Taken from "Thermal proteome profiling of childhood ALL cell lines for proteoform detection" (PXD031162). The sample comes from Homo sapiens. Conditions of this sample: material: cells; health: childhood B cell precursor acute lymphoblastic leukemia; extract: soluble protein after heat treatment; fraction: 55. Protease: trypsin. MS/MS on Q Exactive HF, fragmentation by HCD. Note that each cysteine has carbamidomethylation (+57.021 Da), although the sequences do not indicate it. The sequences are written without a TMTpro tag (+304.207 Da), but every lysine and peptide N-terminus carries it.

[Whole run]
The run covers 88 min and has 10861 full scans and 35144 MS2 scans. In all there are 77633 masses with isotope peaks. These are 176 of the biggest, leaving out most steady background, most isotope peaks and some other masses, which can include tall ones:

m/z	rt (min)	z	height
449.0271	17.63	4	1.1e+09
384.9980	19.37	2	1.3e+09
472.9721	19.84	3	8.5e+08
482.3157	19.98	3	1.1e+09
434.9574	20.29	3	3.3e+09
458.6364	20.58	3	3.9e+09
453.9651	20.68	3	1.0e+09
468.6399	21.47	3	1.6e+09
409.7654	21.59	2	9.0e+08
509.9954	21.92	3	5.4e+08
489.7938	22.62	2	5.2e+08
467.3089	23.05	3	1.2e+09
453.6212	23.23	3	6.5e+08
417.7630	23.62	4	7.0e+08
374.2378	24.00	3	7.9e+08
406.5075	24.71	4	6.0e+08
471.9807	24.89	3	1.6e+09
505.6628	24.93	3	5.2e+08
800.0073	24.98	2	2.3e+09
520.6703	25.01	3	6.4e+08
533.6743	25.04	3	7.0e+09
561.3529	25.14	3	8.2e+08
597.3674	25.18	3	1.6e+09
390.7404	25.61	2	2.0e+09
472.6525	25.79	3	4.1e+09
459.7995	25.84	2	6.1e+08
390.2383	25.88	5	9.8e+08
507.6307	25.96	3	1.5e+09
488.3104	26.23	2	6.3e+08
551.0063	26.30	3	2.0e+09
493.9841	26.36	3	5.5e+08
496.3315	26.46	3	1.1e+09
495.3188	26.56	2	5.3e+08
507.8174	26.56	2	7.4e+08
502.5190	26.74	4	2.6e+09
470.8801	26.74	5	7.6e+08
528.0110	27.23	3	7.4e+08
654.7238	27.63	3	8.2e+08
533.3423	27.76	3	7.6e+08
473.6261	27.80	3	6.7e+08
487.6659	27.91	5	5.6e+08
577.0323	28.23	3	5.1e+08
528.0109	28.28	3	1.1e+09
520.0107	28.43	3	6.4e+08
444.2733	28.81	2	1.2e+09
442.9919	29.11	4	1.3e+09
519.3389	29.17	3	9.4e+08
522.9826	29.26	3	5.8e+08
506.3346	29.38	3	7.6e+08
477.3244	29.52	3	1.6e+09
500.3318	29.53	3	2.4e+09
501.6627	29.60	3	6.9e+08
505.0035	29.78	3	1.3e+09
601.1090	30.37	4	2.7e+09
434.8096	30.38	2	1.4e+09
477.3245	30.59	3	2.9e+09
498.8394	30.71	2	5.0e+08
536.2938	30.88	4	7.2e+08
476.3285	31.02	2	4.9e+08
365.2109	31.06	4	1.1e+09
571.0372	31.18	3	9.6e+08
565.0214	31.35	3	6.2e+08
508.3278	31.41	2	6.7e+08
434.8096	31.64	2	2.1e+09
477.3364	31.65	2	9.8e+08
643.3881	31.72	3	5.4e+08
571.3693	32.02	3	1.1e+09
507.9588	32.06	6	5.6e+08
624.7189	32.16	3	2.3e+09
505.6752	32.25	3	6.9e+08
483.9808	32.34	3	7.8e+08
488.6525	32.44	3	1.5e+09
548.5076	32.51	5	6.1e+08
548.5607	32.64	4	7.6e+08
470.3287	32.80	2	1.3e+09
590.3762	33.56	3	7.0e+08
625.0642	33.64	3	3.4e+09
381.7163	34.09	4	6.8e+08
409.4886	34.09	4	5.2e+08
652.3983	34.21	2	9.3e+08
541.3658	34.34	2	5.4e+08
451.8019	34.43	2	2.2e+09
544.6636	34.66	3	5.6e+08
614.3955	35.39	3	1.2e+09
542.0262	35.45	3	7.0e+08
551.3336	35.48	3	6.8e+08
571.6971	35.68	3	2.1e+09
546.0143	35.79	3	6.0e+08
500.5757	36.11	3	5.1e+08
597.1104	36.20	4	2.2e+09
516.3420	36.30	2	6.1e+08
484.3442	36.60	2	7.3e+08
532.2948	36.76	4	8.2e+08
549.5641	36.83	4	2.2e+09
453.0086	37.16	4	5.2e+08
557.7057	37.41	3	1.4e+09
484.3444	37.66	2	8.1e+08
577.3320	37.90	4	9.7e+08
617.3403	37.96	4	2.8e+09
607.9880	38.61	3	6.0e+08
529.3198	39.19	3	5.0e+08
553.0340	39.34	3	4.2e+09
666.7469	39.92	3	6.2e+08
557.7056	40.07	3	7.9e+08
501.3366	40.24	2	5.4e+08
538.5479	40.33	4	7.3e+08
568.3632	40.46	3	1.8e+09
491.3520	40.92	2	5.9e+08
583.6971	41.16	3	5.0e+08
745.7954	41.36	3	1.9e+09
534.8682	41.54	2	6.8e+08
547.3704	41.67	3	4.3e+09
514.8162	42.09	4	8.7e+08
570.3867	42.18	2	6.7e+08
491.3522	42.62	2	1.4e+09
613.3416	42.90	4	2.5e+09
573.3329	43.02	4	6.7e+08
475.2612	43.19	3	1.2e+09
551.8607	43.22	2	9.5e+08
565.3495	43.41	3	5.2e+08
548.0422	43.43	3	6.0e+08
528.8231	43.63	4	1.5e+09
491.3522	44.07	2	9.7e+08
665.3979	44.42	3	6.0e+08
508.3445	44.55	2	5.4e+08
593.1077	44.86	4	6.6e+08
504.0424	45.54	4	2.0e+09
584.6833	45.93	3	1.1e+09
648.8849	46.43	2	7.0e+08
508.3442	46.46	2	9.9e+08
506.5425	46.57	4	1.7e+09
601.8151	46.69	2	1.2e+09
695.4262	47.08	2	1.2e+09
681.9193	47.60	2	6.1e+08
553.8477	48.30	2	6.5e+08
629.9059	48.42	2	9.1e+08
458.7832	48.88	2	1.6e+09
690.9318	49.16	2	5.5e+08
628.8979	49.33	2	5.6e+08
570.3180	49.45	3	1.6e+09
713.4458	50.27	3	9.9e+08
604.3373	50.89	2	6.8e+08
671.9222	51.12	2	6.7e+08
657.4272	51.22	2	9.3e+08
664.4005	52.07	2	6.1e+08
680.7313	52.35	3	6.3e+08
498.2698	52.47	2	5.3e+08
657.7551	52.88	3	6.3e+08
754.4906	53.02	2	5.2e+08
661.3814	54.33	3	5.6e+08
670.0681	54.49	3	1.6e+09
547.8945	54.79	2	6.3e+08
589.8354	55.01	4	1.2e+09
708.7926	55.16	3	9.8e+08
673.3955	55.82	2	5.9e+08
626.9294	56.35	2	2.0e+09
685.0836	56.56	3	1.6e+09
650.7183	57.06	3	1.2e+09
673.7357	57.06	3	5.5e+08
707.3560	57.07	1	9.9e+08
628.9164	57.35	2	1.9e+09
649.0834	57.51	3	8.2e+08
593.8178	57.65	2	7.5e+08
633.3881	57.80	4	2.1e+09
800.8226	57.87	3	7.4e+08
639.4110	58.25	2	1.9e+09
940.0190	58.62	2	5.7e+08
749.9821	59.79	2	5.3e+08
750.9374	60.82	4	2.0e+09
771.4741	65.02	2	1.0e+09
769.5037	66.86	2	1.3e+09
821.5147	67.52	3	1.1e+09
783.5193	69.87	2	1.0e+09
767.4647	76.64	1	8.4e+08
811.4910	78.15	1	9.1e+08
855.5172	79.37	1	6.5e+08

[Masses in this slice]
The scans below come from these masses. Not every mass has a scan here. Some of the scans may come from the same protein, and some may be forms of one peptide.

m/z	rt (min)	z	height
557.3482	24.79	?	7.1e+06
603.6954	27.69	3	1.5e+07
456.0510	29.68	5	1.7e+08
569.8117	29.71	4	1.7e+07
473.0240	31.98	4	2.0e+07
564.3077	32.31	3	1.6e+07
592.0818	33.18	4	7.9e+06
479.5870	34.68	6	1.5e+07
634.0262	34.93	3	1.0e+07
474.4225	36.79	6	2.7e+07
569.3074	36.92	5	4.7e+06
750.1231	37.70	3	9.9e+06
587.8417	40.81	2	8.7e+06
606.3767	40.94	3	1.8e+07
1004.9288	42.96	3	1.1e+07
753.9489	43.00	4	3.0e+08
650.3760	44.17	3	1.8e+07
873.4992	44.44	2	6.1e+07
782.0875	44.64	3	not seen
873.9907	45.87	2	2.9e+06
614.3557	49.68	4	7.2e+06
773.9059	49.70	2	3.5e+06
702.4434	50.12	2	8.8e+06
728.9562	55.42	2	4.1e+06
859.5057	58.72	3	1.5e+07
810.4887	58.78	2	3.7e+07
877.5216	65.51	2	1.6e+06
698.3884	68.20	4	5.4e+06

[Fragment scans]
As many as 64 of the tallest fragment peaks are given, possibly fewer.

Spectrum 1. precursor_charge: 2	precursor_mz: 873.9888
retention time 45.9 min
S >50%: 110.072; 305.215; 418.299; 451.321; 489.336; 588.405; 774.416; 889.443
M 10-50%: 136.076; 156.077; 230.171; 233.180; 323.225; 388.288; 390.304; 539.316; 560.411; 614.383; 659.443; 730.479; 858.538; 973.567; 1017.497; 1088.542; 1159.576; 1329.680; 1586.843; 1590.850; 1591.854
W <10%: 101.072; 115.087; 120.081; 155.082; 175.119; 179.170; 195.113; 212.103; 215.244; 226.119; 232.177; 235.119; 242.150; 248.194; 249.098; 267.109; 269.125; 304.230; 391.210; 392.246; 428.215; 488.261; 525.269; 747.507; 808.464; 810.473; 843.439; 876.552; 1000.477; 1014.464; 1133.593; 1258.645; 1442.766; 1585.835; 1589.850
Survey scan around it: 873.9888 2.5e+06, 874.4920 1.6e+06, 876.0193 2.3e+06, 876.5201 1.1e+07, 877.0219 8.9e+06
Likeliest peptide: IAVAAQN[+0.9840]CYK
Confidence: 99%
Other candidates: nothing close
Peak annotations: 451.32 (y1+) | 614.38 (y2+) | 774.42 (y3+) | 889.44 (y4+) | 1017.50 (y5+) | 1088.54 (y6+) | 1159.58 (y7+) | 1258.65 (y8+) | 1329.68 (y9+) | 418.30 (b1+) | 489.34 (b2+) | 588.41 (b3+) | 659.44 (b4+) | 730.48 (b5+) | 858.54 (b6+) | 973.57 (b7+) | 1133.59 (b8+) | 1000.48 (y5-NH3+) | 390.30 (a1+) | 560.41 (a3+) | 242.15 (internal-AVA) | 101.07 (immonium Q) | 136.08 (immonium Y) | 305.22 (tag ion)

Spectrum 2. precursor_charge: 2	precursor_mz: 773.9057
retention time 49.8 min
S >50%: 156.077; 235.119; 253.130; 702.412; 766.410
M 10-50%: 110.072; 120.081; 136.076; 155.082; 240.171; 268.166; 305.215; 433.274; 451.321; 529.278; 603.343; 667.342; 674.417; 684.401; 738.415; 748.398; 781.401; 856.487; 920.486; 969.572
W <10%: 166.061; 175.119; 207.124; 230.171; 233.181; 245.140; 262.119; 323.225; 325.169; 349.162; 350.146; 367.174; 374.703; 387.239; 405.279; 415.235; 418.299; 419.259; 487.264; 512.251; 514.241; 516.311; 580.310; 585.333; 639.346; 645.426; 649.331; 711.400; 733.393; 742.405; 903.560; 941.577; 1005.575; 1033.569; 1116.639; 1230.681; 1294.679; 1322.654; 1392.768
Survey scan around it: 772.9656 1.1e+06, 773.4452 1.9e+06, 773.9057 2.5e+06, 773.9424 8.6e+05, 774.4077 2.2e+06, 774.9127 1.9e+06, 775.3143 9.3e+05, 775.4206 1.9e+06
Likeliest peptide: QM[+15.9949]SVPGIFNPH
Confidence: 99%
Other candidates: nothing close
Peak annotations: 156.08 (y1+) | 253.13 (y2+) | 367.17 (y3+) | 514.24 (y4+) | 781.40 (y7+) | 433.27 (b1+) | 580.31 (b2+) | 667.34 (b3+) | 766.41 (b4+) | 920.49 (b6+) | 1033.57 (b7+) | 1294.68 (b9+) | 235.12 (y2-H2O+) | 349.16 (y3-H2O+) | 350.15 (y3-NH3+) | 516.31 (b2-CH4SO+) | 603.34 (b3-CH4SO+) | 649.33 (b3-H2O+) | 702.41 (b4-CH4SO+) | 748.40 (b4-H2O+) | 856.49 (b6-CH4SO+) | 969.57 (b7-CH4SO+) | 1116.64 (b8-CH4SO+) | 1230.68 (b9-CH4SO+) | 405.28 (a1+) | 639.35 (a3+) | 738.42 (a4+) | 1005.58 (a7+) | 155.08 (internal-PG) | 262.12 (internal-FN) | 268.17 (internal-PGI) | 415.24 (internal-PGIF) | 529.28 (internal-PGIFN) | 110.07 (immonium H) | 120.08 (immonium F) | 305.22 (tag ion)

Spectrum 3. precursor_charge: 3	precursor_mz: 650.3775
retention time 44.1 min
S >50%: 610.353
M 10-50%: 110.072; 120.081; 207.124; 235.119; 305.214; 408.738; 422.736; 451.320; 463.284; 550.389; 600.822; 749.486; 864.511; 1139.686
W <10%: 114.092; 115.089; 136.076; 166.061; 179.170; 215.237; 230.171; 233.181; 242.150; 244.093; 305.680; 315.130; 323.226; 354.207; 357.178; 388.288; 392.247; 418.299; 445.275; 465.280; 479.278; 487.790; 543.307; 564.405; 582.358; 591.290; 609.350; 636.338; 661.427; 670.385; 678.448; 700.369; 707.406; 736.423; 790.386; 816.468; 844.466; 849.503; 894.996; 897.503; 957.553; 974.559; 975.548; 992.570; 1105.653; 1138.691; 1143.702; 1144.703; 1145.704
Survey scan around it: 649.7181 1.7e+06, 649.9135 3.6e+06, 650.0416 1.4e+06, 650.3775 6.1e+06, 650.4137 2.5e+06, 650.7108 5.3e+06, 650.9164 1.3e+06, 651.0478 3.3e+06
Likeliest peptide: SAFPHLQDAQVK
Confidence: 99%
Other candidates: nothing close
Peak annotations: 451.32 (y1+) | 550.39 (y2+) | 678.45 (y3+) | 749.49 (y4+) | 864.51 (y5+) | 992.57 (y6+) | 1105.65 (y7+) | 670.39 (y9++) | 392.25 (b1+) | 463.28 (b2+) | 610.35 (b3+) | 707.41 (b4+) | 844.47 (b5+) | 422.74 (b5++) | 957.55 (b6+) | 479.28 (b6++) | 543.31 (b7++) | 600.82 (b8++) | 636.34 (b9++) | 700.37 (b10++) | 661.43 (y3-NH3+) | 974.56 (y6-H2O+) | 975.55 (y6-NH3+) | 445.28 (b2-H2O+) | 582.36 (a3+) | 816.47 (a5+) | 207.12 (internal-PH-CO) | 235.12 (internal-PH) | 242.15 (internal-LQ) | 244.09 (internal-QD) | 315.13 (internal-QDA) | 357.18 (internal-LQD) | 591.29 (internal-PHLQD) | 110.07 (immonium H) | 120.08 (immonium F) | 305.21 (tag ion)

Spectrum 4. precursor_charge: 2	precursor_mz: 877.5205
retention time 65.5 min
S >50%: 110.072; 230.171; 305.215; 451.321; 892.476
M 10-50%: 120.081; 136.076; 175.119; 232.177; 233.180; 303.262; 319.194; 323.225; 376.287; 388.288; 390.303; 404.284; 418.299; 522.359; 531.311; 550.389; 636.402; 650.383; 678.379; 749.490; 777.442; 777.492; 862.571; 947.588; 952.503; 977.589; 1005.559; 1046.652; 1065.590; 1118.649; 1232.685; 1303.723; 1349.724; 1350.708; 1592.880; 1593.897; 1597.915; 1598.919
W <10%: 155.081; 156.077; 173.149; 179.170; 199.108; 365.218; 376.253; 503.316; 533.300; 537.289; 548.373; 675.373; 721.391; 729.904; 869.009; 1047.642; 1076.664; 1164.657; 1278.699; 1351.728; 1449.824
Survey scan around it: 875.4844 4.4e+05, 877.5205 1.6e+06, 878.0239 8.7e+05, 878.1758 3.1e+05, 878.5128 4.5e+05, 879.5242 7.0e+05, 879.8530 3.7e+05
Likeliest peptide: PEFVDIINAK
Confidence: 99%
Other candidates: nothing close
Peak annotations: 451.32 (y1+) | 522.36 (y2+) | 636.40 (y3+) | 749.49 (y4+) | 862.57 (y5+) | 977.59 (y6+) | 1076.66 (y7+) | 531.31 (b2+) | 678.38 (b3+) | 777.44 (b4+) | 892.48 (b5+) | 1005.56 (b6+) | 1118.65 (b7+) | 1232.69 (b8+) | 1303.72 (b9+) | 503.32 (a2+) | 650.38 (a3+) | 869.01 (precursor-NH3++) | 120.08 (immonium F) | 305.22 (tag ion)

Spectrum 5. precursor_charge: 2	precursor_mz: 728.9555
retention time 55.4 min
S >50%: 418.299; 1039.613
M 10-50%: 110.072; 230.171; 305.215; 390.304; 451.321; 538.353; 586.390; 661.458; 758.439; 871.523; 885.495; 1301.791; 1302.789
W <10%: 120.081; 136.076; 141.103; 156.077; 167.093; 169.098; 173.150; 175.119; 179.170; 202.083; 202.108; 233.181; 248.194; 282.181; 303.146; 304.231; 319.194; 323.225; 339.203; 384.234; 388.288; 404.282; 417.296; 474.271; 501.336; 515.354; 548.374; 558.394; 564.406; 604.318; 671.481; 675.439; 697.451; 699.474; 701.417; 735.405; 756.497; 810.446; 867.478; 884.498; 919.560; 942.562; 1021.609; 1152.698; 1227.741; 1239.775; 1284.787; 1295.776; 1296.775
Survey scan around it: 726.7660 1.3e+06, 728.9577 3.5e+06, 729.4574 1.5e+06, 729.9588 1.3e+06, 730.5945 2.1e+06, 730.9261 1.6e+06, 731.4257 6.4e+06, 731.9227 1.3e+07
Likeliest peptide: LPALGYSK
Confidence: 99%
Other candidates: nothing close
Peak annotations: 451.32 (y1+) | 538.35 (y2+) | 701.42 (y3+) | 758.44 (y4+) | 871.52 (y5+) | 942.56 (y6+) | 1039.61 (y7+) | 418.30 (b1+) | 515.35 (b2+) | 586.39 (b3+) | 699.47 (b4+) | 756.50 (b5+) | 919.56 (b6+) | 1021.61 (y7-H2O+) | 390.30 (a1+) | 558.39 (a3+) | 671.48 (a4+) | 141.10 (internal-PA-CO) | 169.10 (internal-PA) | 282.18 (internal-PAL) | 339.20 (internal-PALG) | 136.08 (immonium Y) | 305.22 (tag ion)

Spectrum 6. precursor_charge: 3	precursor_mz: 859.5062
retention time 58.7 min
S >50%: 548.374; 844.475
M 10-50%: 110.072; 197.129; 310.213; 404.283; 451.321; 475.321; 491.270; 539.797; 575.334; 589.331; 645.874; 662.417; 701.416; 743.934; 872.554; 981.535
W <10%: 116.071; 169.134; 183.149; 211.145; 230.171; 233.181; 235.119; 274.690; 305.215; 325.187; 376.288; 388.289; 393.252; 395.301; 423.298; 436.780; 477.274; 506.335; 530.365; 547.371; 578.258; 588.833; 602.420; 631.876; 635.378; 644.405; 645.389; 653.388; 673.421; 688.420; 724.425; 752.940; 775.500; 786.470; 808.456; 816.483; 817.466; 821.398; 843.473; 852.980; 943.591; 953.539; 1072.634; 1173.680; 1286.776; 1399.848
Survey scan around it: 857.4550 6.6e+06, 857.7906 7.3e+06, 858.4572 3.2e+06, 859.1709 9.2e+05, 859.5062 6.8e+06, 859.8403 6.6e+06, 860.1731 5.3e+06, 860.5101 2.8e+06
Likeliest peptide: VAPEEHPILLTEAPLNPK
Confidence: 99%
Other candidates: nothing close
Peak annotations: 451.32 (y1+) | 548.37 (y2+) | 274.69 (y2++) | 662.42 (y3+) | 775.50 (y4+) | 872.55 (y5+) | 436.78 (y5++) | 943.59 (y6+) | 1072.63 (y7+) | 1173.68 (y8+) | 1286.78 (y9+) | 1399.85 (y10+) | 404.28 (b1+) | 475.32 (b2+) | 701.42 (b4+) | 589.33 (b8++) | 645.87 (b9++) | 752.94 (b11++) | 817.47 (b12++) | 852.98 (b13++) | 530.37 (y2-H2O+) | 644.41 (y3-H2O+) | 645.39 (y3-NH3+) | 635.38 (y9-NH3++) | 743.93 (b11-H2O++) | 808.46 (b12-H2O++) | 376.29 (a1+) | 673.42 (a4+) | 183.15 (internal-PI-CO) | 211.15 (internal-PI) | 235.12 (internal-HP) | 325.19 (internal-PLN) | 110.07 (immonium H) | 305.22 (tag ion)

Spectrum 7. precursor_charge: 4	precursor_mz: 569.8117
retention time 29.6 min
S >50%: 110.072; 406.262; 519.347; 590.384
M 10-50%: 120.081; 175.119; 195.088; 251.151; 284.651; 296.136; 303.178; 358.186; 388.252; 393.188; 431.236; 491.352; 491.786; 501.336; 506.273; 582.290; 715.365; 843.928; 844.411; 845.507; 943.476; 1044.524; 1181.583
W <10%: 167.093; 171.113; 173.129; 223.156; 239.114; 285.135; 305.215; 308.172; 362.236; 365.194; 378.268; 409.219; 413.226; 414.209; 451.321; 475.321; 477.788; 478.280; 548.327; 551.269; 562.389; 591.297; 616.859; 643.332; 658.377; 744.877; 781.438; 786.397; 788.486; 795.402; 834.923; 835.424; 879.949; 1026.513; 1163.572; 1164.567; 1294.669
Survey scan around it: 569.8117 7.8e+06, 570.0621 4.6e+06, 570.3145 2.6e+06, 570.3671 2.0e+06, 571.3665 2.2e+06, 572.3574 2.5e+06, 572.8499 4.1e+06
Likeliest peptide: TIAPTGHLHTVEFHQQR
Confidence: 99%
Other candidates: nothing close
Peak annotations: 175.12 (y1+) | 303.18 (y2+) | 431.24 (y3+) | 284.65 (y4++) | 715.37 (y5+) | 358.19 (y5++) | 844.41 (y6+) | 943.48 (y7+) | 1044.52 (y8+) | 1181.58 (y9+) | 591.30 (y9++) | 1294.67 (y10+) | 744.88 (y12++) | 795.40 (y13++) | 843.93 (y14++) | 406.26 (b1+) | 519.35 (b2+) | 590.38 (b3+) | 788.49 (b5+) | 845.51 (b6+) | 491.79 (b7++) | 548.33 (b8++) | 616.86 (b9++) | 478.28 (b11+++) | 781.44 (b12++) | 413.23 (y3-H2O+) | 414.21 (y3-NH3+) | 551.27 (y4-NH3+) | 1026.51 (y8-H2O+) | 1163.57 (y9-H2O+) | 1164.57 (y9-NH3+) | 582.29 (y9-H2O++) | 786.40 (y13-H2O++) | 834.92 (y14-H2O++) | 501.34 (b2-H2O+) | 658.38 (b10-H2O++) | 378.27 (a1+) | 491.35 (a2+) | 562.39 (a3+) | 167.09 (internal-GH-CO) | 195.09 (internal-GH) | 223.16 (internal-HL-CO) | 239.11 (internal-HT) | 251.15 (internal-HL) | 285.14 (internal-FH) | 296.14 (internal-TGH) | 308.17 (internal-GHL) | 393.19 (internal-PTGH) | 409.22 (internal-TGHL) | 506.27 (internal-PTGHL) | 643.33 (internal-PTGHLH) | 110.07 (immonium H) | 120.08 (immonium F) | 305.22 (tag ion) | 835.42 (y14-H2O++ M+1)

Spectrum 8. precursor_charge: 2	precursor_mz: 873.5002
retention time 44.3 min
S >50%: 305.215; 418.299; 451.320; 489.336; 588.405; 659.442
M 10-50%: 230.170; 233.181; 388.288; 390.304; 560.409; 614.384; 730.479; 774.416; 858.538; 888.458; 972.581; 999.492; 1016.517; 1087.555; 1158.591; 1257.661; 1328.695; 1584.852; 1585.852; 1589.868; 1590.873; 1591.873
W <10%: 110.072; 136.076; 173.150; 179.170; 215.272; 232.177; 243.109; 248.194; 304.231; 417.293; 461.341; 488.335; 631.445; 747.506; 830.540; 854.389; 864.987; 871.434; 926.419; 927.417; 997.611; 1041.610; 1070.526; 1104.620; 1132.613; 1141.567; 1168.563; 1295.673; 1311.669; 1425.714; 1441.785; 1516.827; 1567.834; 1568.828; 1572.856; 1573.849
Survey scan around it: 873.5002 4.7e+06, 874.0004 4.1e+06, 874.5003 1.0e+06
Compared with scan 1, the neutral mass is about 0.98 Da lighter. The peaks in common include that scan's b2+, b3+, b4+, b5+, b6+, y1+, y2+ and y3+. Moved by the same mass: that scan's b7+ to 972.58, b8+ to 1132.61, y4+ to 888.46, y5+ to 1016.52, y6+ to 1087.56.
Likeliest peptide: IAVAAQNCYK
Confidence: 99%
Other candidates: nothing close
Peak annotations: 451.32 (y1+) | 614.38 (y2+) | 774.42 (y3+) | 888.46 (y4+) | 1016.52 (y5+) | 1087.56 (y6+) | 1158.59 (y7+) | 1257.66 (y8+) | 1328.70 (y9+) | 418.30 (b1+) | 489.34 (b2+) | 588.41 (b3+) | 659.44 (b4+) | 730.48 (b5+) | 858.54 (b6+) | 972.58 (b7+) | 1132.61 (b8+) | 1295.67 (b9+) | 871.43 (y4-NH3+) | 999.49 (y5-NH3+) | 1070.53 (y6-NH3+) | 1141.57 (y7-NH3+) | 1311.67 (y9-NH3+) | 390.30 (a1+) | 461.34 (a2+) | 560.41 (a3+) | 631.45 (a4+) | 830.54 (a6+) | 1104.62 (a8+) | 864.99 (precursor-NH3++) | 243.11 (internal-QN) | 136.08 (immonium Y) | 305.22 (tag ion)

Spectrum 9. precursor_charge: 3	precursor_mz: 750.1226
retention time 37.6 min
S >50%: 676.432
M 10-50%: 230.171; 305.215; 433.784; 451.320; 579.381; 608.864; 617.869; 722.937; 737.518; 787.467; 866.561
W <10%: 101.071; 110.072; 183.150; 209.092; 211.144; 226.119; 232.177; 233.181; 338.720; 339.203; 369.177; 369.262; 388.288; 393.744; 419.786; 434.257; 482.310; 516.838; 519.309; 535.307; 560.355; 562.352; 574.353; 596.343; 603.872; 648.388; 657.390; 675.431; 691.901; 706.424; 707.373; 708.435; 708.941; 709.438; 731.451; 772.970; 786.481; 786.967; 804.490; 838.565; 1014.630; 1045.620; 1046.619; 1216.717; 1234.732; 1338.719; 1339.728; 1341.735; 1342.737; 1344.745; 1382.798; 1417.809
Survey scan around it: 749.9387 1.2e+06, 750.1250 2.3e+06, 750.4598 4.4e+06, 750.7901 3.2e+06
Likeliest peptide: KEPPSSPLQPQK
Confidence: 99%
Other candidates: nothing close
Peak annotations: 451.32 (y1+) | 579.38 (y2+) | 676.43 (y3+) | 338.72 (y3++) | 804.49 (y4+) | 1014.63 (y6+) | 1382.80 (y10+) | 691.90 (y10++) | 737.52 (b1+) | 369.26 (b1++) | 866.56 (b2+) | 433.78 (b2++) | 482.31 (b3++) | 574.35 (b5++) | 1234.73 (b6+) | 617.87 (b6++) | 722.94 (b8++) | 786.97 (b9++) | 562.35 (y2-NH3+) | 786.48 (y4-H2O+) | 787.47 (y4-NH3+) | 1216.72 (b6-H2O+) | 608.86 (b6-H2O++) | 657.39 (b7-H2O++) | 838.57 (a2+) | 183.15 (internal-PL-CO) | 211.14 (internal-PL) | 226.12 (internal-QP) | 339.20 (internal-PLQ) | 369.18 (internal-PPSS) | 101.07 (immonium Q) | 305.22 (tag ion)

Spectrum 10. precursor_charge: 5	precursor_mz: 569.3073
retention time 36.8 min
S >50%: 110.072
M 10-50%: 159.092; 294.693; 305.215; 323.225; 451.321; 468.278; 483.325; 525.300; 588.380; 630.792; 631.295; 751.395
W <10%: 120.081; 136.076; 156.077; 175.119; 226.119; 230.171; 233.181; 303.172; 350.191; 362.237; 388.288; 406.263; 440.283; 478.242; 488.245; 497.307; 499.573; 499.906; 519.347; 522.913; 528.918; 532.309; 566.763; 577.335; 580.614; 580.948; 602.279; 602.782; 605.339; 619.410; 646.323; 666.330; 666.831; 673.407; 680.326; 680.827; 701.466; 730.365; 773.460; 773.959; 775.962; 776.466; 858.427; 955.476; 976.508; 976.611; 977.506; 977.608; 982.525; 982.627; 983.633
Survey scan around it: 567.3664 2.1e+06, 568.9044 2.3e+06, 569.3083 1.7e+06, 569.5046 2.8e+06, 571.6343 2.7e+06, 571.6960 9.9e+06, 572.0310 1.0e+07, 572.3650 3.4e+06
Likeliest peptide: YHCTHEAGVHSVGLTWIHK with an M+2 precursor
Confidence: 99%
Other candidates: nothing close
Peak annotations: 451.32 (y1+) | 588.38 (y2+) | 294.69 (y2++) | 701.47 (y3+) | 468.28 (b1+) | 605.34 (b2+) | 303.17 (b2++) | 566.76 (b6++) | 602.28 (b7++) | 630.79 (b8++) | 680.33 (b9++) | 499.57 (b10+++) | 580.61 (b13+++) | 440.28 (a1+) | 110.07 (immonium H) | 136.08 (immonium Y) | 159.09 (immonium W) | 305.22 (tag ion) | 499.91 (b10+++ M+1) | 580.95 (b13+++ M+1) | 602.78 (b7++ M+1) | 631.30 (b8++ M+1) | 680.83 (b9++ M+1)

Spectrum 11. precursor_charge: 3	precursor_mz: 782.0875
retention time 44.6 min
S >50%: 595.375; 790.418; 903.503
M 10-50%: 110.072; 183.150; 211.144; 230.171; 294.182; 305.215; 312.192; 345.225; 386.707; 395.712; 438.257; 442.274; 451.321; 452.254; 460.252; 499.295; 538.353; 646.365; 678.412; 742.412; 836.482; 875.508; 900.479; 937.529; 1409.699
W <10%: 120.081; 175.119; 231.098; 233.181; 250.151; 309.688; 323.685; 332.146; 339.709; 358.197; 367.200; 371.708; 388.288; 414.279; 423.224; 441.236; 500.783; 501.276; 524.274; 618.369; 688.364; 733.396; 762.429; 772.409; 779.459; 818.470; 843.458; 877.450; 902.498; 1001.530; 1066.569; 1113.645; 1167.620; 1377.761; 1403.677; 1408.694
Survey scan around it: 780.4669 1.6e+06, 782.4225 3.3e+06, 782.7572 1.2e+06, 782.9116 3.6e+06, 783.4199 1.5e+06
Likeliest peptide: HGFSGIPITETGTM[+15.9949]GSK
Confidence: 99%
Other candidates: nothing close
Peak annotations: 451.32 (y1+) | 538.35 (y2+) | 595.38 (y3+) | 742.41 (y4+) | 371.71 (y4++) | 843.46 (y5+) | 900.48 (y6+) | 1001.53 (y7+) | 442.27 (b1+) | 499.30 (b2+) | 250.15 (b2++) | 646.37 (b3+) | 323.69 (b3++) | 733.40 (b4+) | 367.20 (b4++) | 790.42 (b5+) | 395.71 (b5++) | 903.50 (b6+) | 452.25 (b6++) | 500.78 (b7++) | 1113.65 (b8+) | 678.41 (y4-CH4SO+) | 339.71 (y4-CH4SO++) | 779.46 (y5-CH4SO+) | 836.48 (y6-CH4SO+) | 937.53 (y7-CH4SO+) | 1066.57 (y8-CH4SO+) | 1167.62 (y9-CH4SO+) | 1377.76 (y11-CH4SO+) | 358.20 (b4-H2O++) | 772.41 (b5-H2O+) | 386.71 (b5-H2O++) | 414.28 (a1+) | 618.37 (a3+) | 875.51 (a6+) | 183.15 (internal-IP-CO) | 211.14 (internal-IP) | 231.10 (internal-TE) | 294.18 (internal-PIT-H2O) | 312.19 (internal-PIT) | 332.15 (internal-TET) | 441.24 (internal-PITE) | 110.07 (immonium H) | 120.08 (immonium F) | 305.22 (tag ion)
Probably co-isolated: EQISDIDDAVR, charge 2, m/z 782.91; its peaks: 175.12 (y1+) | 345.23 (y3+) | 460.25 (y4+) | 688.36 (y6+) | 762.43 (b4+)

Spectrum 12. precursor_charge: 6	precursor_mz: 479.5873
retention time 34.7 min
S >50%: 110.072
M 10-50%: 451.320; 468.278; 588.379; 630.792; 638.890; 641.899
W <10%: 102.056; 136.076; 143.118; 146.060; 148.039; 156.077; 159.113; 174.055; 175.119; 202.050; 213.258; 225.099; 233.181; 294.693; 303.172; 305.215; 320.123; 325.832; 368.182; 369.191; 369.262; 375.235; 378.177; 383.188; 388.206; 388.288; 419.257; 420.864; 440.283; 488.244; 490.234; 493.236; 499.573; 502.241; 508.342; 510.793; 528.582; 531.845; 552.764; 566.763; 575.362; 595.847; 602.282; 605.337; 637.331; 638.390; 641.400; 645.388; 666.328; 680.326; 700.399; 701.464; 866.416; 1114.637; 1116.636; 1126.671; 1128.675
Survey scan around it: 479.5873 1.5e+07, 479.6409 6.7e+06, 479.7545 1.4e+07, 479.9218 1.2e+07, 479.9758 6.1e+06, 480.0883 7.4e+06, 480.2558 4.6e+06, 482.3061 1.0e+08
Likeliest peptide: YHCTHEAGVHSVGLTW[+31.9898]IHK
Confidence: 85%
Other candidates: nothing close
Peak annotations: 451.32 (y1+) | 588.38 (y2+) | 294.69 (y2++) | 701.46 (y3+) | 510.79 (y5++) | 595.85 (y7++) | 468.28 (b1+) | 605.34 (b2+) | 303.17 (b2++) | 383.19 (b3++) | 866.42 (b4+) | 502.24 (b5++) | 566.76 (b6++) | 378.18 (b6+++) | 602.28 (b7++) | 630.79 (b8++) | 420.86 (b8+++) | 680.33 (b9++) | 499.57 (b10+++) | 528.58 (b11+++) | 1116.64 (y6-NH3+) | 493.24 (b5-H2O++) | 440.28 (a1+) | 225.10 (internal-HS) | 320.12 (internal-TW[+31.9898]) | 490.23 (internal-GLTW[+31.9898]) | 102.06 (immonium E) | 110.07 (immonium H) | 136.08 (immonium Y) | 305.22 (tag ion)

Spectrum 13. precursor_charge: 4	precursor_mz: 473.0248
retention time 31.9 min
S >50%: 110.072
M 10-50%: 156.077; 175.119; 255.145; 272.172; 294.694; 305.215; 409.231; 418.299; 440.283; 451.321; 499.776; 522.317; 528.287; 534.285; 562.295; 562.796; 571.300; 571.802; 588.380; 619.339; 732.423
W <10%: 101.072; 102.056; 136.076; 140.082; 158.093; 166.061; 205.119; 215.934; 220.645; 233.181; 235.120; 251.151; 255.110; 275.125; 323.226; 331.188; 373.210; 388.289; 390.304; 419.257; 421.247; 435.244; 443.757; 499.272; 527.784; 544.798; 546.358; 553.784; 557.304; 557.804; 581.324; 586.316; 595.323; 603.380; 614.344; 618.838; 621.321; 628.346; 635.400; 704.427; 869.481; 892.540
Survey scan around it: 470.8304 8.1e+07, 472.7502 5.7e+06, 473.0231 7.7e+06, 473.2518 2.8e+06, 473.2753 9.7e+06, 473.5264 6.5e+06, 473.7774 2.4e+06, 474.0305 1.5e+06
Likeliest peptide: LQGEHQGSLIIHPR
Confidence: 99%
Other candidates: nothing close
Peak annotations: 175.12 (y1+) | 272.17 (y2+) | 409.23 (y3+) | 205.12 (y3++) | 522.32 (y4+) | 635.40 (y5+) | 892.54 (y8+) | 418.30 (b1+) | 546.36 (b2+) | 603.38 (b3+) | 732.42 (b4+) | 869.48 (b5+) | 435.24 (b5++) | 499.27 (b6++) | 527.78 (b7++) | 571.30 (b8++) | 158.09 (y1-NH3+) | 255.15 (y2-NH3+) | 562.30 (b8-H2O++) | 618.84 (b9-H2O++) | 390.30 (a1+) | 704.43 (a4+) | 235.12 (internal-HP) | 251.15 (internal-IH) | 101.07 (immonium Q) | 102.06 (immonium E) | 110.07 (immonium H) | 305.22 (tag ion) | 619.34 (b9-H2O++ M+1)

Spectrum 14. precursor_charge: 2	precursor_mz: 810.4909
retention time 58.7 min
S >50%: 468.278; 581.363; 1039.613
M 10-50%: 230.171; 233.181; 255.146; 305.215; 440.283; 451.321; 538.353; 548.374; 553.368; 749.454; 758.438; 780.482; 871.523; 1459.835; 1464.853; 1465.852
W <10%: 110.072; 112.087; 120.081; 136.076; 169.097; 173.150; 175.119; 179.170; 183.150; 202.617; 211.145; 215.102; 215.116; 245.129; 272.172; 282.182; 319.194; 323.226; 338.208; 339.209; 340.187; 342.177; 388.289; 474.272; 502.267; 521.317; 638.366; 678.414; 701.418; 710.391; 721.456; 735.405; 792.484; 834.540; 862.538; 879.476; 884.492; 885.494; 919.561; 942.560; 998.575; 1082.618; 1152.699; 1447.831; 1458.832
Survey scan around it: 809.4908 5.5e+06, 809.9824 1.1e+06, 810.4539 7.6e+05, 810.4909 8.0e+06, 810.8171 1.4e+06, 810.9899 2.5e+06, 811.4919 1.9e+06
Relative to scan 5, the neutral mass is about 163.07 Da heavier. Shared peaks include scan 5's y1+, y2+, y3+, y4+, y5+, y6+ and y7+. Shifted by that mass: scan 5's b1+ to 581.36 (b2+ here), b2+ to 678.41 (b3+ here), b3+ to 749.45 (b4+ here), b4+ to 862.54 (b5+ here), b5+ to 919.56 (b6+ here).
Likeliest peptide: YLPALGYSK
Confidence: 99%
Other candidates: nothing close
Peak annotations: 451.32 (y1+) | 538.35 (y2+) | 701.42 (y3+) | 758.44 (y4+) | 871.52 (y5+) | 942.56 (y6+) | 1039.61 (y7+) | 1152.70 (y8+) | 468.28 (b1+) | 581.36 (b2+) | 678.41 (b3+) | 749.45 (b4+) | 862.54 (b5+) | 919.56 (b6+) | 1082.62 (b7+) | 440.28 (a1+) | 553.37 (a2+) | 721.46 (a4+) | 834.54 (a5+) | 169.10 (internal-PA) | 183.15 (internal-LP-CO) | 211.15 (internal-LP) | 282.18 (internal-LPA) | 502.27 (internal-PALGY) | 136.08 (immonium Y) | 305.22 (tag ion)

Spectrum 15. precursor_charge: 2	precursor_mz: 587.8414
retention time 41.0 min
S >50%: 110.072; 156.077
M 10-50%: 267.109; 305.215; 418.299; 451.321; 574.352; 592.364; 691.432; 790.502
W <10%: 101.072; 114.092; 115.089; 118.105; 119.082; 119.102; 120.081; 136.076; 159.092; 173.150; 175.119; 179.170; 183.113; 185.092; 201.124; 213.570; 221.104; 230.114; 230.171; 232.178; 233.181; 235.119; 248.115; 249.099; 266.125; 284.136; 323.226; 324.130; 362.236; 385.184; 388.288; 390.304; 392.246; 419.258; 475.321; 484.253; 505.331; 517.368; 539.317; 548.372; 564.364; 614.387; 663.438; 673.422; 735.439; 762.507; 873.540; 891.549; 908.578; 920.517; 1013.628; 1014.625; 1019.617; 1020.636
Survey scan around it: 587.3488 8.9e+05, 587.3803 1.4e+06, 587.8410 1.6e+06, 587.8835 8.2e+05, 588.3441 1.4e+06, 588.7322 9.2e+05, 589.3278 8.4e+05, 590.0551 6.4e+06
Likeliest peptide: LSSVVTQH
Confidence: 99%
Other candidates: nothing close
Peak annotations: 156.08 (y1+) | 284.14 (y2+) | 385.18 (y3+) | 484.25 (y4+) | 418.30 (b1+) | 505.33 (b2+) | 592.36 (b3+) | 691.43 (b4+) | 790.50 (b5+) | 891.55 (b6+) | 1019.62 (b7+) | 266.13 (y2-H2O+) | 267.11 (y2-NH3+) | 574.35 (b3-H2O+) | 673.42 (b4-H2O+) | 873.54 (b6-H2O+) | 390.30 (a1+) | 564.36 (a3+) | 663.44 (a4+) | 762.51 (a5+) | 183.11 (internal-VT-H2O) | 201.12 (internal-VT) | 230.11 (internal-TQ) | 101.07 (immonium Q) | 110.07 (immonium H) | 305.22 (tag ion)

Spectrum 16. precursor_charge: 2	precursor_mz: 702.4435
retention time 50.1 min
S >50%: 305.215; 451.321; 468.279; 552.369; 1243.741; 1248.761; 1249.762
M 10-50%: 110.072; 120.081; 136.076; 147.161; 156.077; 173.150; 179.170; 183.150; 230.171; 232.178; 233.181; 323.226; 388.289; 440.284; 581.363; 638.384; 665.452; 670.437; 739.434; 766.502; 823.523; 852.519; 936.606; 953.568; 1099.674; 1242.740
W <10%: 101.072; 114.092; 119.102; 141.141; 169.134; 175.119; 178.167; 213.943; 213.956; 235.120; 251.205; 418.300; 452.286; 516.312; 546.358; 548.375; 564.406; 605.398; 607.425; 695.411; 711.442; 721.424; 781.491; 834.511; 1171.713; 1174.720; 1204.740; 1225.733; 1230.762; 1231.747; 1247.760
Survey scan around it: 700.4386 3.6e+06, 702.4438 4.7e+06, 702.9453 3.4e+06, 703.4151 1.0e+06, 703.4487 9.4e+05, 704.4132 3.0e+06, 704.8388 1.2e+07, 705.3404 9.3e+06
Likeliest peptide: YLGTITK
Confidence: 99%
Other candidates: nothing close
Peak annotations: 451.32 (y1+) | 552.37 (y2+) | 665.45 (y3+) | 766.50 (y4+) | 823.52 (y5+) | 936.61 (y6+) | 468.28 (b1+) | 581.36 (b2+) | 638.38 (b3+) | 739.43 (b4+) | 852.52 (b5+) | 953.57 (b6+) | 721.42 (b4-H2O+) | 834.51 (b5-H2O+) | 440.28 (a1+) | 711.44 (a4+) | 136.08 (immonium Y) | 305.22 (tag ion)

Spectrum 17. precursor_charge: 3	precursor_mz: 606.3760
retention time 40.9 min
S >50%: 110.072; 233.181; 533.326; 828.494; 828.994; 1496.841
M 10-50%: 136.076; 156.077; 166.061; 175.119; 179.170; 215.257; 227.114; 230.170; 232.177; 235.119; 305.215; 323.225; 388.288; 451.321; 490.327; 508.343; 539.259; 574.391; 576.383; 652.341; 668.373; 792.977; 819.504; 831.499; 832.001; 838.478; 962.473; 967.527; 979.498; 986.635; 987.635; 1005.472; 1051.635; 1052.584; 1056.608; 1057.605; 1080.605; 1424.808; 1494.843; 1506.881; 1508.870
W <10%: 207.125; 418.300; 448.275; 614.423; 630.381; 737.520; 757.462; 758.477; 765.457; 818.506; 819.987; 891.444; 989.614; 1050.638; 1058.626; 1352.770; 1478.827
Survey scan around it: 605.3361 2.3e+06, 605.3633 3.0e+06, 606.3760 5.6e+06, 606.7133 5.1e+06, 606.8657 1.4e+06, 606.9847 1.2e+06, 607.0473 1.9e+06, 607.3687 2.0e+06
Likeliest peptide: KLEGLCGK
Confidence: 90%
Other candidates: nothing close
Peak annotations: 451.32 (y1+) | 508.34 (y2+) | 668.37 (y3+) | 838.48 (y5+) | 967.53 (y6+) | 1080.61 (y7+) | 737.52 (b1+) | 490.33 (b3++) | 305.22 (tag ion)

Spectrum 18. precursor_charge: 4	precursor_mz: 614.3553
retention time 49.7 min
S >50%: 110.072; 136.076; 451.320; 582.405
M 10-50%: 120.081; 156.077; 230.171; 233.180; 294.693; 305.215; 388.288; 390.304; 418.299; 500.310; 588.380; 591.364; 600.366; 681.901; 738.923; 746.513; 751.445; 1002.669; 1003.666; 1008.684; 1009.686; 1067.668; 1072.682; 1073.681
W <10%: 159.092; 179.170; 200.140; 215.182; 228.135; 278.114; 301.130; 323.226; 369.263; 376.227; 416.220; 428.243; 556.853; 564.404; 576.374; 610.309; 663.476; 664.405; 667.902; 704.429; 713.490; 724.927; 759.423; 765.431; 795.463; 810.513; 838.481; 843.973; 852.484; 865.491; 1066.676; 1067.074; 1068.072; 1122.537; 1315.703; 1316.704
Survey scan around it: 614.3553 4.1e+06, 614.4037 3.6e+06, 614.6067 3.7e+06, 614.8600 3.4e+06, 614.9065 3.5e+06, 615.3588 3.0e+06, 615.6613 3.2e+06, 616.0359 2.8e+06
Likeliest peptide: KFDLSYNLNYHK
Confidence: 99%
Other candidates: nothing close
Peak annotations: 451.32 (y1+) | 588.38 (y2+) | 294.69 (y2++) | 751.45 (y3+) | 376.23 (y3++) | 865.49 (y4+) | 369.26 (b1++) | 500.31 (b3++) | 556.85 (b4++) | 600.37 (b5++) | 681.90 (b6++) | 738.92 (b7++) | 795.46 (b8++) | 852.48 (b9++) | 591.36 (b5-H2O++) | 843.97 (b9-NH3++) | 200.14 (internal-NL-CO) | 228.14 (internal-NL) | 278.11 (internal-YN) | 301.13 (internal-YH) | 110.07 (immonium H) | 120.08 (immonium F) | 136.08 (immonium Y) | 305.22 (tag ion)

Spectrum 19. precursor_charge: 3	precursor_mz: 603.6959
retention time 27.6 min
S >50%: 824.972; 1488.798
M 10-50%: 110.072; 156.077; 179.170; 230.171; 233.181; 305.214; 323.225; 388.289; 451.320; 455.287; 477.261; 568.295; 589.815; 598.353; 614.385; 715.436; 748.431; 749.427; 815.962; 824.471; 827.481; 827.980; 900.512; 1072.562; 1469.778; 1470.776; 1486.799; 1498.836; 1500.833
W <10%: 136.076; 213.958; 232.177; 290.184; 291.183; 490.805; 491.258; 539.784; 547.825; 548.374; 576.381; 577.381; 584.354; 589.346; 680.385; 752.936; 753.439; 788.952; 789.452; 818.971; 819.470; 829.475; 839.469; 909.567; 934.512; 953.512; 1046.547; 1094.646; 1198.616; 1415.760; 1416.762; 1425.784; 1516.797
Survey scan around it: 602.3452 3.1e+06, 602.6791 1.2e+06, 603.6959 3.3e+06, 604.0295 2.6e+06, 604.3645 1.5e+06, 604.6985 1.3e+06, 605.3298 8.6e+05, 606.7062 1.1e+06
Likeliest peptide: KGDANTYK
Confidence: 99%
Other candidates: nothing close
Peak annotations: 451.32 (y1+) | 614.39 (y2+) | 715.44 (y3+) | 829.48 (y4+) | 900.51 (y5+) | 1072.56 (y7+) | 909.57 (b3+) | 455.29 (b3++) | 490.81 (b4++) | 1094.65 (b5+) | 547.83 (b5++) | 598.35 (b6++) | 589.35 (b6-H2O++) | 136.08 (immonium Y) | 305.21 (tag ion)

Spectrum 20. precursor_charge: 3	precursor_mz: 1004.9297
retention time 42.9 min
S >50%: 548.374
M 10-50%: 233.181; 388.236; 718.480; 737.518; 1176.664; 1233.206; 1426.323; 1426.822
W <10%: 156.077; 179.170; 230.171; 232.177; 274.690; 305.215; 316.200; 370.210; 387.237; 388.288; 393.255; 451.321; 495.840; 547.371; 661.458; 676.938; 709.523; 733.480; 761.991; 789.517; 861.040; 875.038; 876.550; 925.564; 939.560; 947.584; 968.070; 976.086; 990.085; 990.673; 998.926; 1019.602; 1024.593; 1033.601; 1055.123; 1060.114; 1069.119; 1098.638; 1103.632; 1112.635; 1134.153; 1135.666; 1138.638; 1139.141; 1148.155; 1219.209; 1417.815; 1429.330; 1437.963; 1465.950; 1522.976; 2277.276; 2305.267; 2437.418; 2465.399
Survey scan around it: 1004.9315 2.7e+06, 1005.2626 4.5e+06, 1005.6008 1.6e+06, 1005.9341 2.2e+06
Likeliest peptide: KPRPPPALGPEETSASAGLPK
Confidence: 99%
Other candidates: nothing close
Peak annotations: 451.32 (y1+) | 548.37 (y2+) | 274.69 (y2++) | 661.46 (y3+) | 718.48 (y4+) | 789.52 (y5+) | 876.55 (y6+) | 947.58 (y7+) | 1135.67 (y9+) | 1138.64 (y20++) | 737.52 (b1+) | 990.67 (b3+) | 495.84 (b3++) | 676.94 (b7++) | 1465.95 (b8+) | 733.48 (b8++) | 1522.98 (b9+) | 761.99 (b9++) | 875.04 (b11++) | 939.56 (b12++) | 990.09 (b13++) | 1033.60 (b14++) | 1069.12 (b15++) | 1112.64 (b16++) | 1148.16 (b17++) | 1176.66 (b18++) | 2465.40 (b19+) | 1233.21 (b19++) | 1024.59 (b14-H2O++) | 1060.11 (b15-H2O++) | 1103.63 (b16-H2O++) | 2277.28 (b17-H2O+) | 1139.14 (b17-H2O++) | 709.52 (a1+) | 1437.96 (a8+) | 2437.42 (a19+) | 998.93 (precursor-H2O+++) | 305.22 (tag ion)

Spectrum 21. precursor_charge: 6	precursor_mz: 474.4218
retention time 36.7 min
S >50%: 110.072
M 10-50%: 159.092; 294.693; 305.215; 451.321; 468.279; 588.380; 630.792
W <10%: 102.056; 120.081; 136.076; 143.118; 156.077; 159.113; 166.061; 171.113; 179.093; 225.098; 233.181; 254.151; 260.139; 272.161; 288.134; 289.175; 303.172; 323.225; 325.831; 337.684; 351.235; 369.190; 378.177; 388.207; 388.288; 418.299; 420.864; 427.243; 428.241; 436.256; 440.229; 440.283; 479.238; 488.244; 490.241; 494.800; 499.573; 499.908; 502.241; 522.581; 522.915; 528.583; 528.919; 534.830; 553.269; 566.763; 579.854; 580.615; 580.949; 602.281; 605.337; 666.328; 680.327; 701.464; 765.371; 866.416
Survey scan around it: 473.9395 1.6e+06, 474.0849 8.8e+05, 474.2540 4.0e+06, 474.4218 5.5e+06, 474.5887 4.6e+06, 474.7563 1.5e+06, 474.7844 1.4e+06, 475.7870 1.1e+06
Likeliest peptide: YHCTHEAGVHSVGLTWIHK with an M+1 precursor
Confidence: 99%
Other candidates: nothing close
Peak annotations: 451.32 (y1+) | 588.38 (y2+) | 294.69 (y2++) | 701.46 (y3+) | 351.24 (y3++) | 494.80 (y5++) | 579.85 (y7++) | 468.28 (b1+) | 605.34 (b2+) | 303.17 (b2++) | 765.37 (b3+) | 866.42 (b4+) | 502.24 (b5++) | 566.76 (b6++) | 378.18 (b6+++) | 602.28 (b7++) | 630.79 (b8++) | 420.86 (b8+++) | 680.33 (b9++) | 499.57 (b10+++) | 528.58 (b11+++) | 580.62 (b13+++) | 440.28 (a1+) | 143.12 (internal-GL-CO) | 171.11 (internal-GL) | 225.10 (internal-HS) | 254.15 (internal-GLT-H2O) | 260.14 (internal-TW-CO) | 272.16 (internal-GLT) | 288.13 (internal-TW) | 102.06 (immonium E) | 110.07 (immonium H) | 136.08 (immonium Y) | 159.09 (immonium W) | 305.22 (tag ion) | 499.91 (b10+++ M+1) | 528.92 (b11+++ M+1) | 580.95 (b13+++ M+1)

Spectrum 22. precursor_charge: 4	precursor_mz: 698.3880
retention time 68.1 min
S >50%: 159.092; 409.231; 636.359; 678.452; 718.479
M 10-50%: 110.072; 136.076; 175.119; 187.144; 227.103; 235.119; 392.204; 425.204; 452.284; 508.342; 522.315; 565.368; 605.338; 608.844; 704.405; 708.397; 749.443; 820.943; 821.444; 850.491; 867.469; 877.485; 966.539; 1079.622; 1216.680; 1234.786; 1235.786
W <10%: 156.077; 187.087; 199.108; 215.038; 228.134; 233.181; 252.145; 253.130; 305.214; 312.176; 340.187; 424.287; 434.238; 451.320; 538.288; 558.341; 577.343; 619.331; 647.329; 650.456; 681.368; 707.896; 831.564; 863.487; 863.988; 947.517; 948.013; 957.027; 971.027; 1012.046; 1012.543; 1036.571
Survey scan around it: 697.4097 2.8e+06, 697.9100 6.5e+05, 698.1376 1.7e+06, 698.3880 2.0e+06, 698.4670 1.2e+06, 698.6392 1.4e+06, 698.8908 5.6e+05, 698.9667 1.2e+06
Likeliest peptide: GGWVYVLHPTPELWTLNLPHR with an M+1 precursor
Confidence: 99%
Other candidates: nothing close
Peak annotations: 175.12 (y1+) | 312.18 (y2+) | 409.23 (y3+) | 522.32 (y4+) | 636.36 (y5+) | 749.44 (y6+) | 850.49 (y7+) | 1036.57 (y8+) | 605.34 (b3+) | 704.41 (b4+) | 867.47 (b5+) | 966.54 (b6+) | 1079.62 (b7+) | 1216.68 (b8+) | 608.84 (b8++) | 707.90 (b10++) | 820.94 (b12++) | 877.49 (b13++) | 392.20 (y3-NH3+) | 619.33 (y5-NH3+) | 1012.05 (b15-H2O++) | 577.34 (a3+) | 199.11 (internal-PT) | 227.10 (internal-PE) | 228.13 (internal-LN) | 235.12 (internal-HP) | 340.19 (internal-PEL) | 425.20 (internal-PTPE) | 538.29 (internal-PTPEL) | 110.07 (immonium H) | 136.08 (immonium Y) | 159.09 (immonium W) | 305.21 (tag ion) | 708.40 (b10++ M+1) | 821.44 (b12++ M+1) | 1012.54 (b15-H2O++ M+1)

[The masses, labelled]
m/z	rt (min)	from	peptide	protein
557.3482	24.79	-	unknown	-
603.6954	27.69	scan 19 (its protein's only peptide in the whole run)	KGDANTYK	KBTBD4 (rests on one peptide)
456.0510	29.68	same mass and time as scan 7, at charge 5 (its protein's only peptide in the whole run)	TIAPTGHLHTVEFHQQR	TRMT61A (rests on one peptide)
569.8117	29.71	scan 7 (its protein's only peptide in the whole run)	TIAPTGHLHTVEFHQQR	TRMT61A (rests on one peptide)
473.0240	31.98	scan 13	LQGEHQGSLIIHPR	PTK2B
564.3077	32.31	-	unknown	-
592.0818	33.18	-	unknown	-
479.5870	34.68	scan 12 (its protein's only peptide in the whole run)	YHCTHEAGVHSVGLTW[+31.9898]IHK	NUP88 (rests on one peptide)
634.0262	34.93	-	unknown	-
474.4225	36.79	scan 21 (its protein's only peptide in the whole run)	YHCTHEAGVHSVGLTWIHK with an M+1 precursor	NUP88 (rests on one peptide)
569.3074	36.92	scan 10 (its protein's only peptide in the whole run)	YHCTHEAGVHSVGLTWIHK with an M+2 precursor	NUP88 (rests on one peptide)
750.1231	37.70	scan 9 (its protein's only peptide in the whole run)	KEPPSSPLQPQK	LARP4B (rests on one peptide)
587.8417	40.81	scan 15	LSSVVTQH	YARS1
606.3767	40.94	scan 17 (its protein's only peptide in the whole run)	KLEGLCGK	RCBTB1 (rests on one peptide)
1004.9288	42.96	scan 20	KPRPPPALGPEETSASAGLPK	SET
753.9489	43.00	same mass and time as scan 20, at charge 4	KPRPPPALGPEETSASAGLPK	SET
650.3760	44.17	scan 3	SAFPHLQDAQVK	XPO1
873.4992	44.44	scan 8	IAVAAQNCYK	TPI1
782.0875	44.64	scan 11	HGFSGIPITETGTM[+15.9949]GSK	IMPDH1
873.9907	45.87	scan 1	IAVAAQN[+0.9840]CYK	TPI1
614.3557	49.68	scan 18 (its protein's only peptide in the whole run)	KFDLSYNLNYHK	MFN1 (rests on one peptide)
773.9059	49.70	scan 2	QM[+15.9949]SVPGIFNPH	XPO1
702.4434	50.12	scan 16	YLGTITK	COPS6
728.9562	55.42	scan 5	LPALGYSK	YARS1
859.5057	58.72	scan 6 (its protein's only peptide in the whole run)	VAPEEHPILLTEAPLNPK	POTEE (or a close relative) (rests on one peptide)
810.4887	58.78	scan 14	YLPALGYSK	YARS1
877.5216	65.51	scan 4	PEFVDIINAK	TPI1
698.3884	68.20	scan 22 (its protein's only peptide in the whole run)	GGWVYVLHPTPELWTLNLPHR with an M+1 precursor	TRMT61A (rests on one peptide)

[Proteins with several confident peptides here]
- Scans 1, 4 and 8: 2 peptides of Triosephosphate isomerase (TPI1, P60174). These scans cover residues 60-69 and 239-248 of its 249 residues.
- Scans 2 and 3: 2 peptides of Exportin-1 (XPO1, O14980). These scans cover residues 984-995 and 1053-1063 of its 1071 residues.
- Scans 5, 14 and 15: 3 peptides of Tyrosine--tRNA ligase, cytoplasmic (YARS1, P54577). These scans cover residues 136-143 and 198-206 of its 528 residues.
- Scans 7 and 22: 2 peptides of tRNA (adenine(58)-N(1))-methyltransferase catalytic subunit TRMT61A (TRMT61A, Q96FX7). These scans cover residues 63-83 and 124-140 of its 289 residues.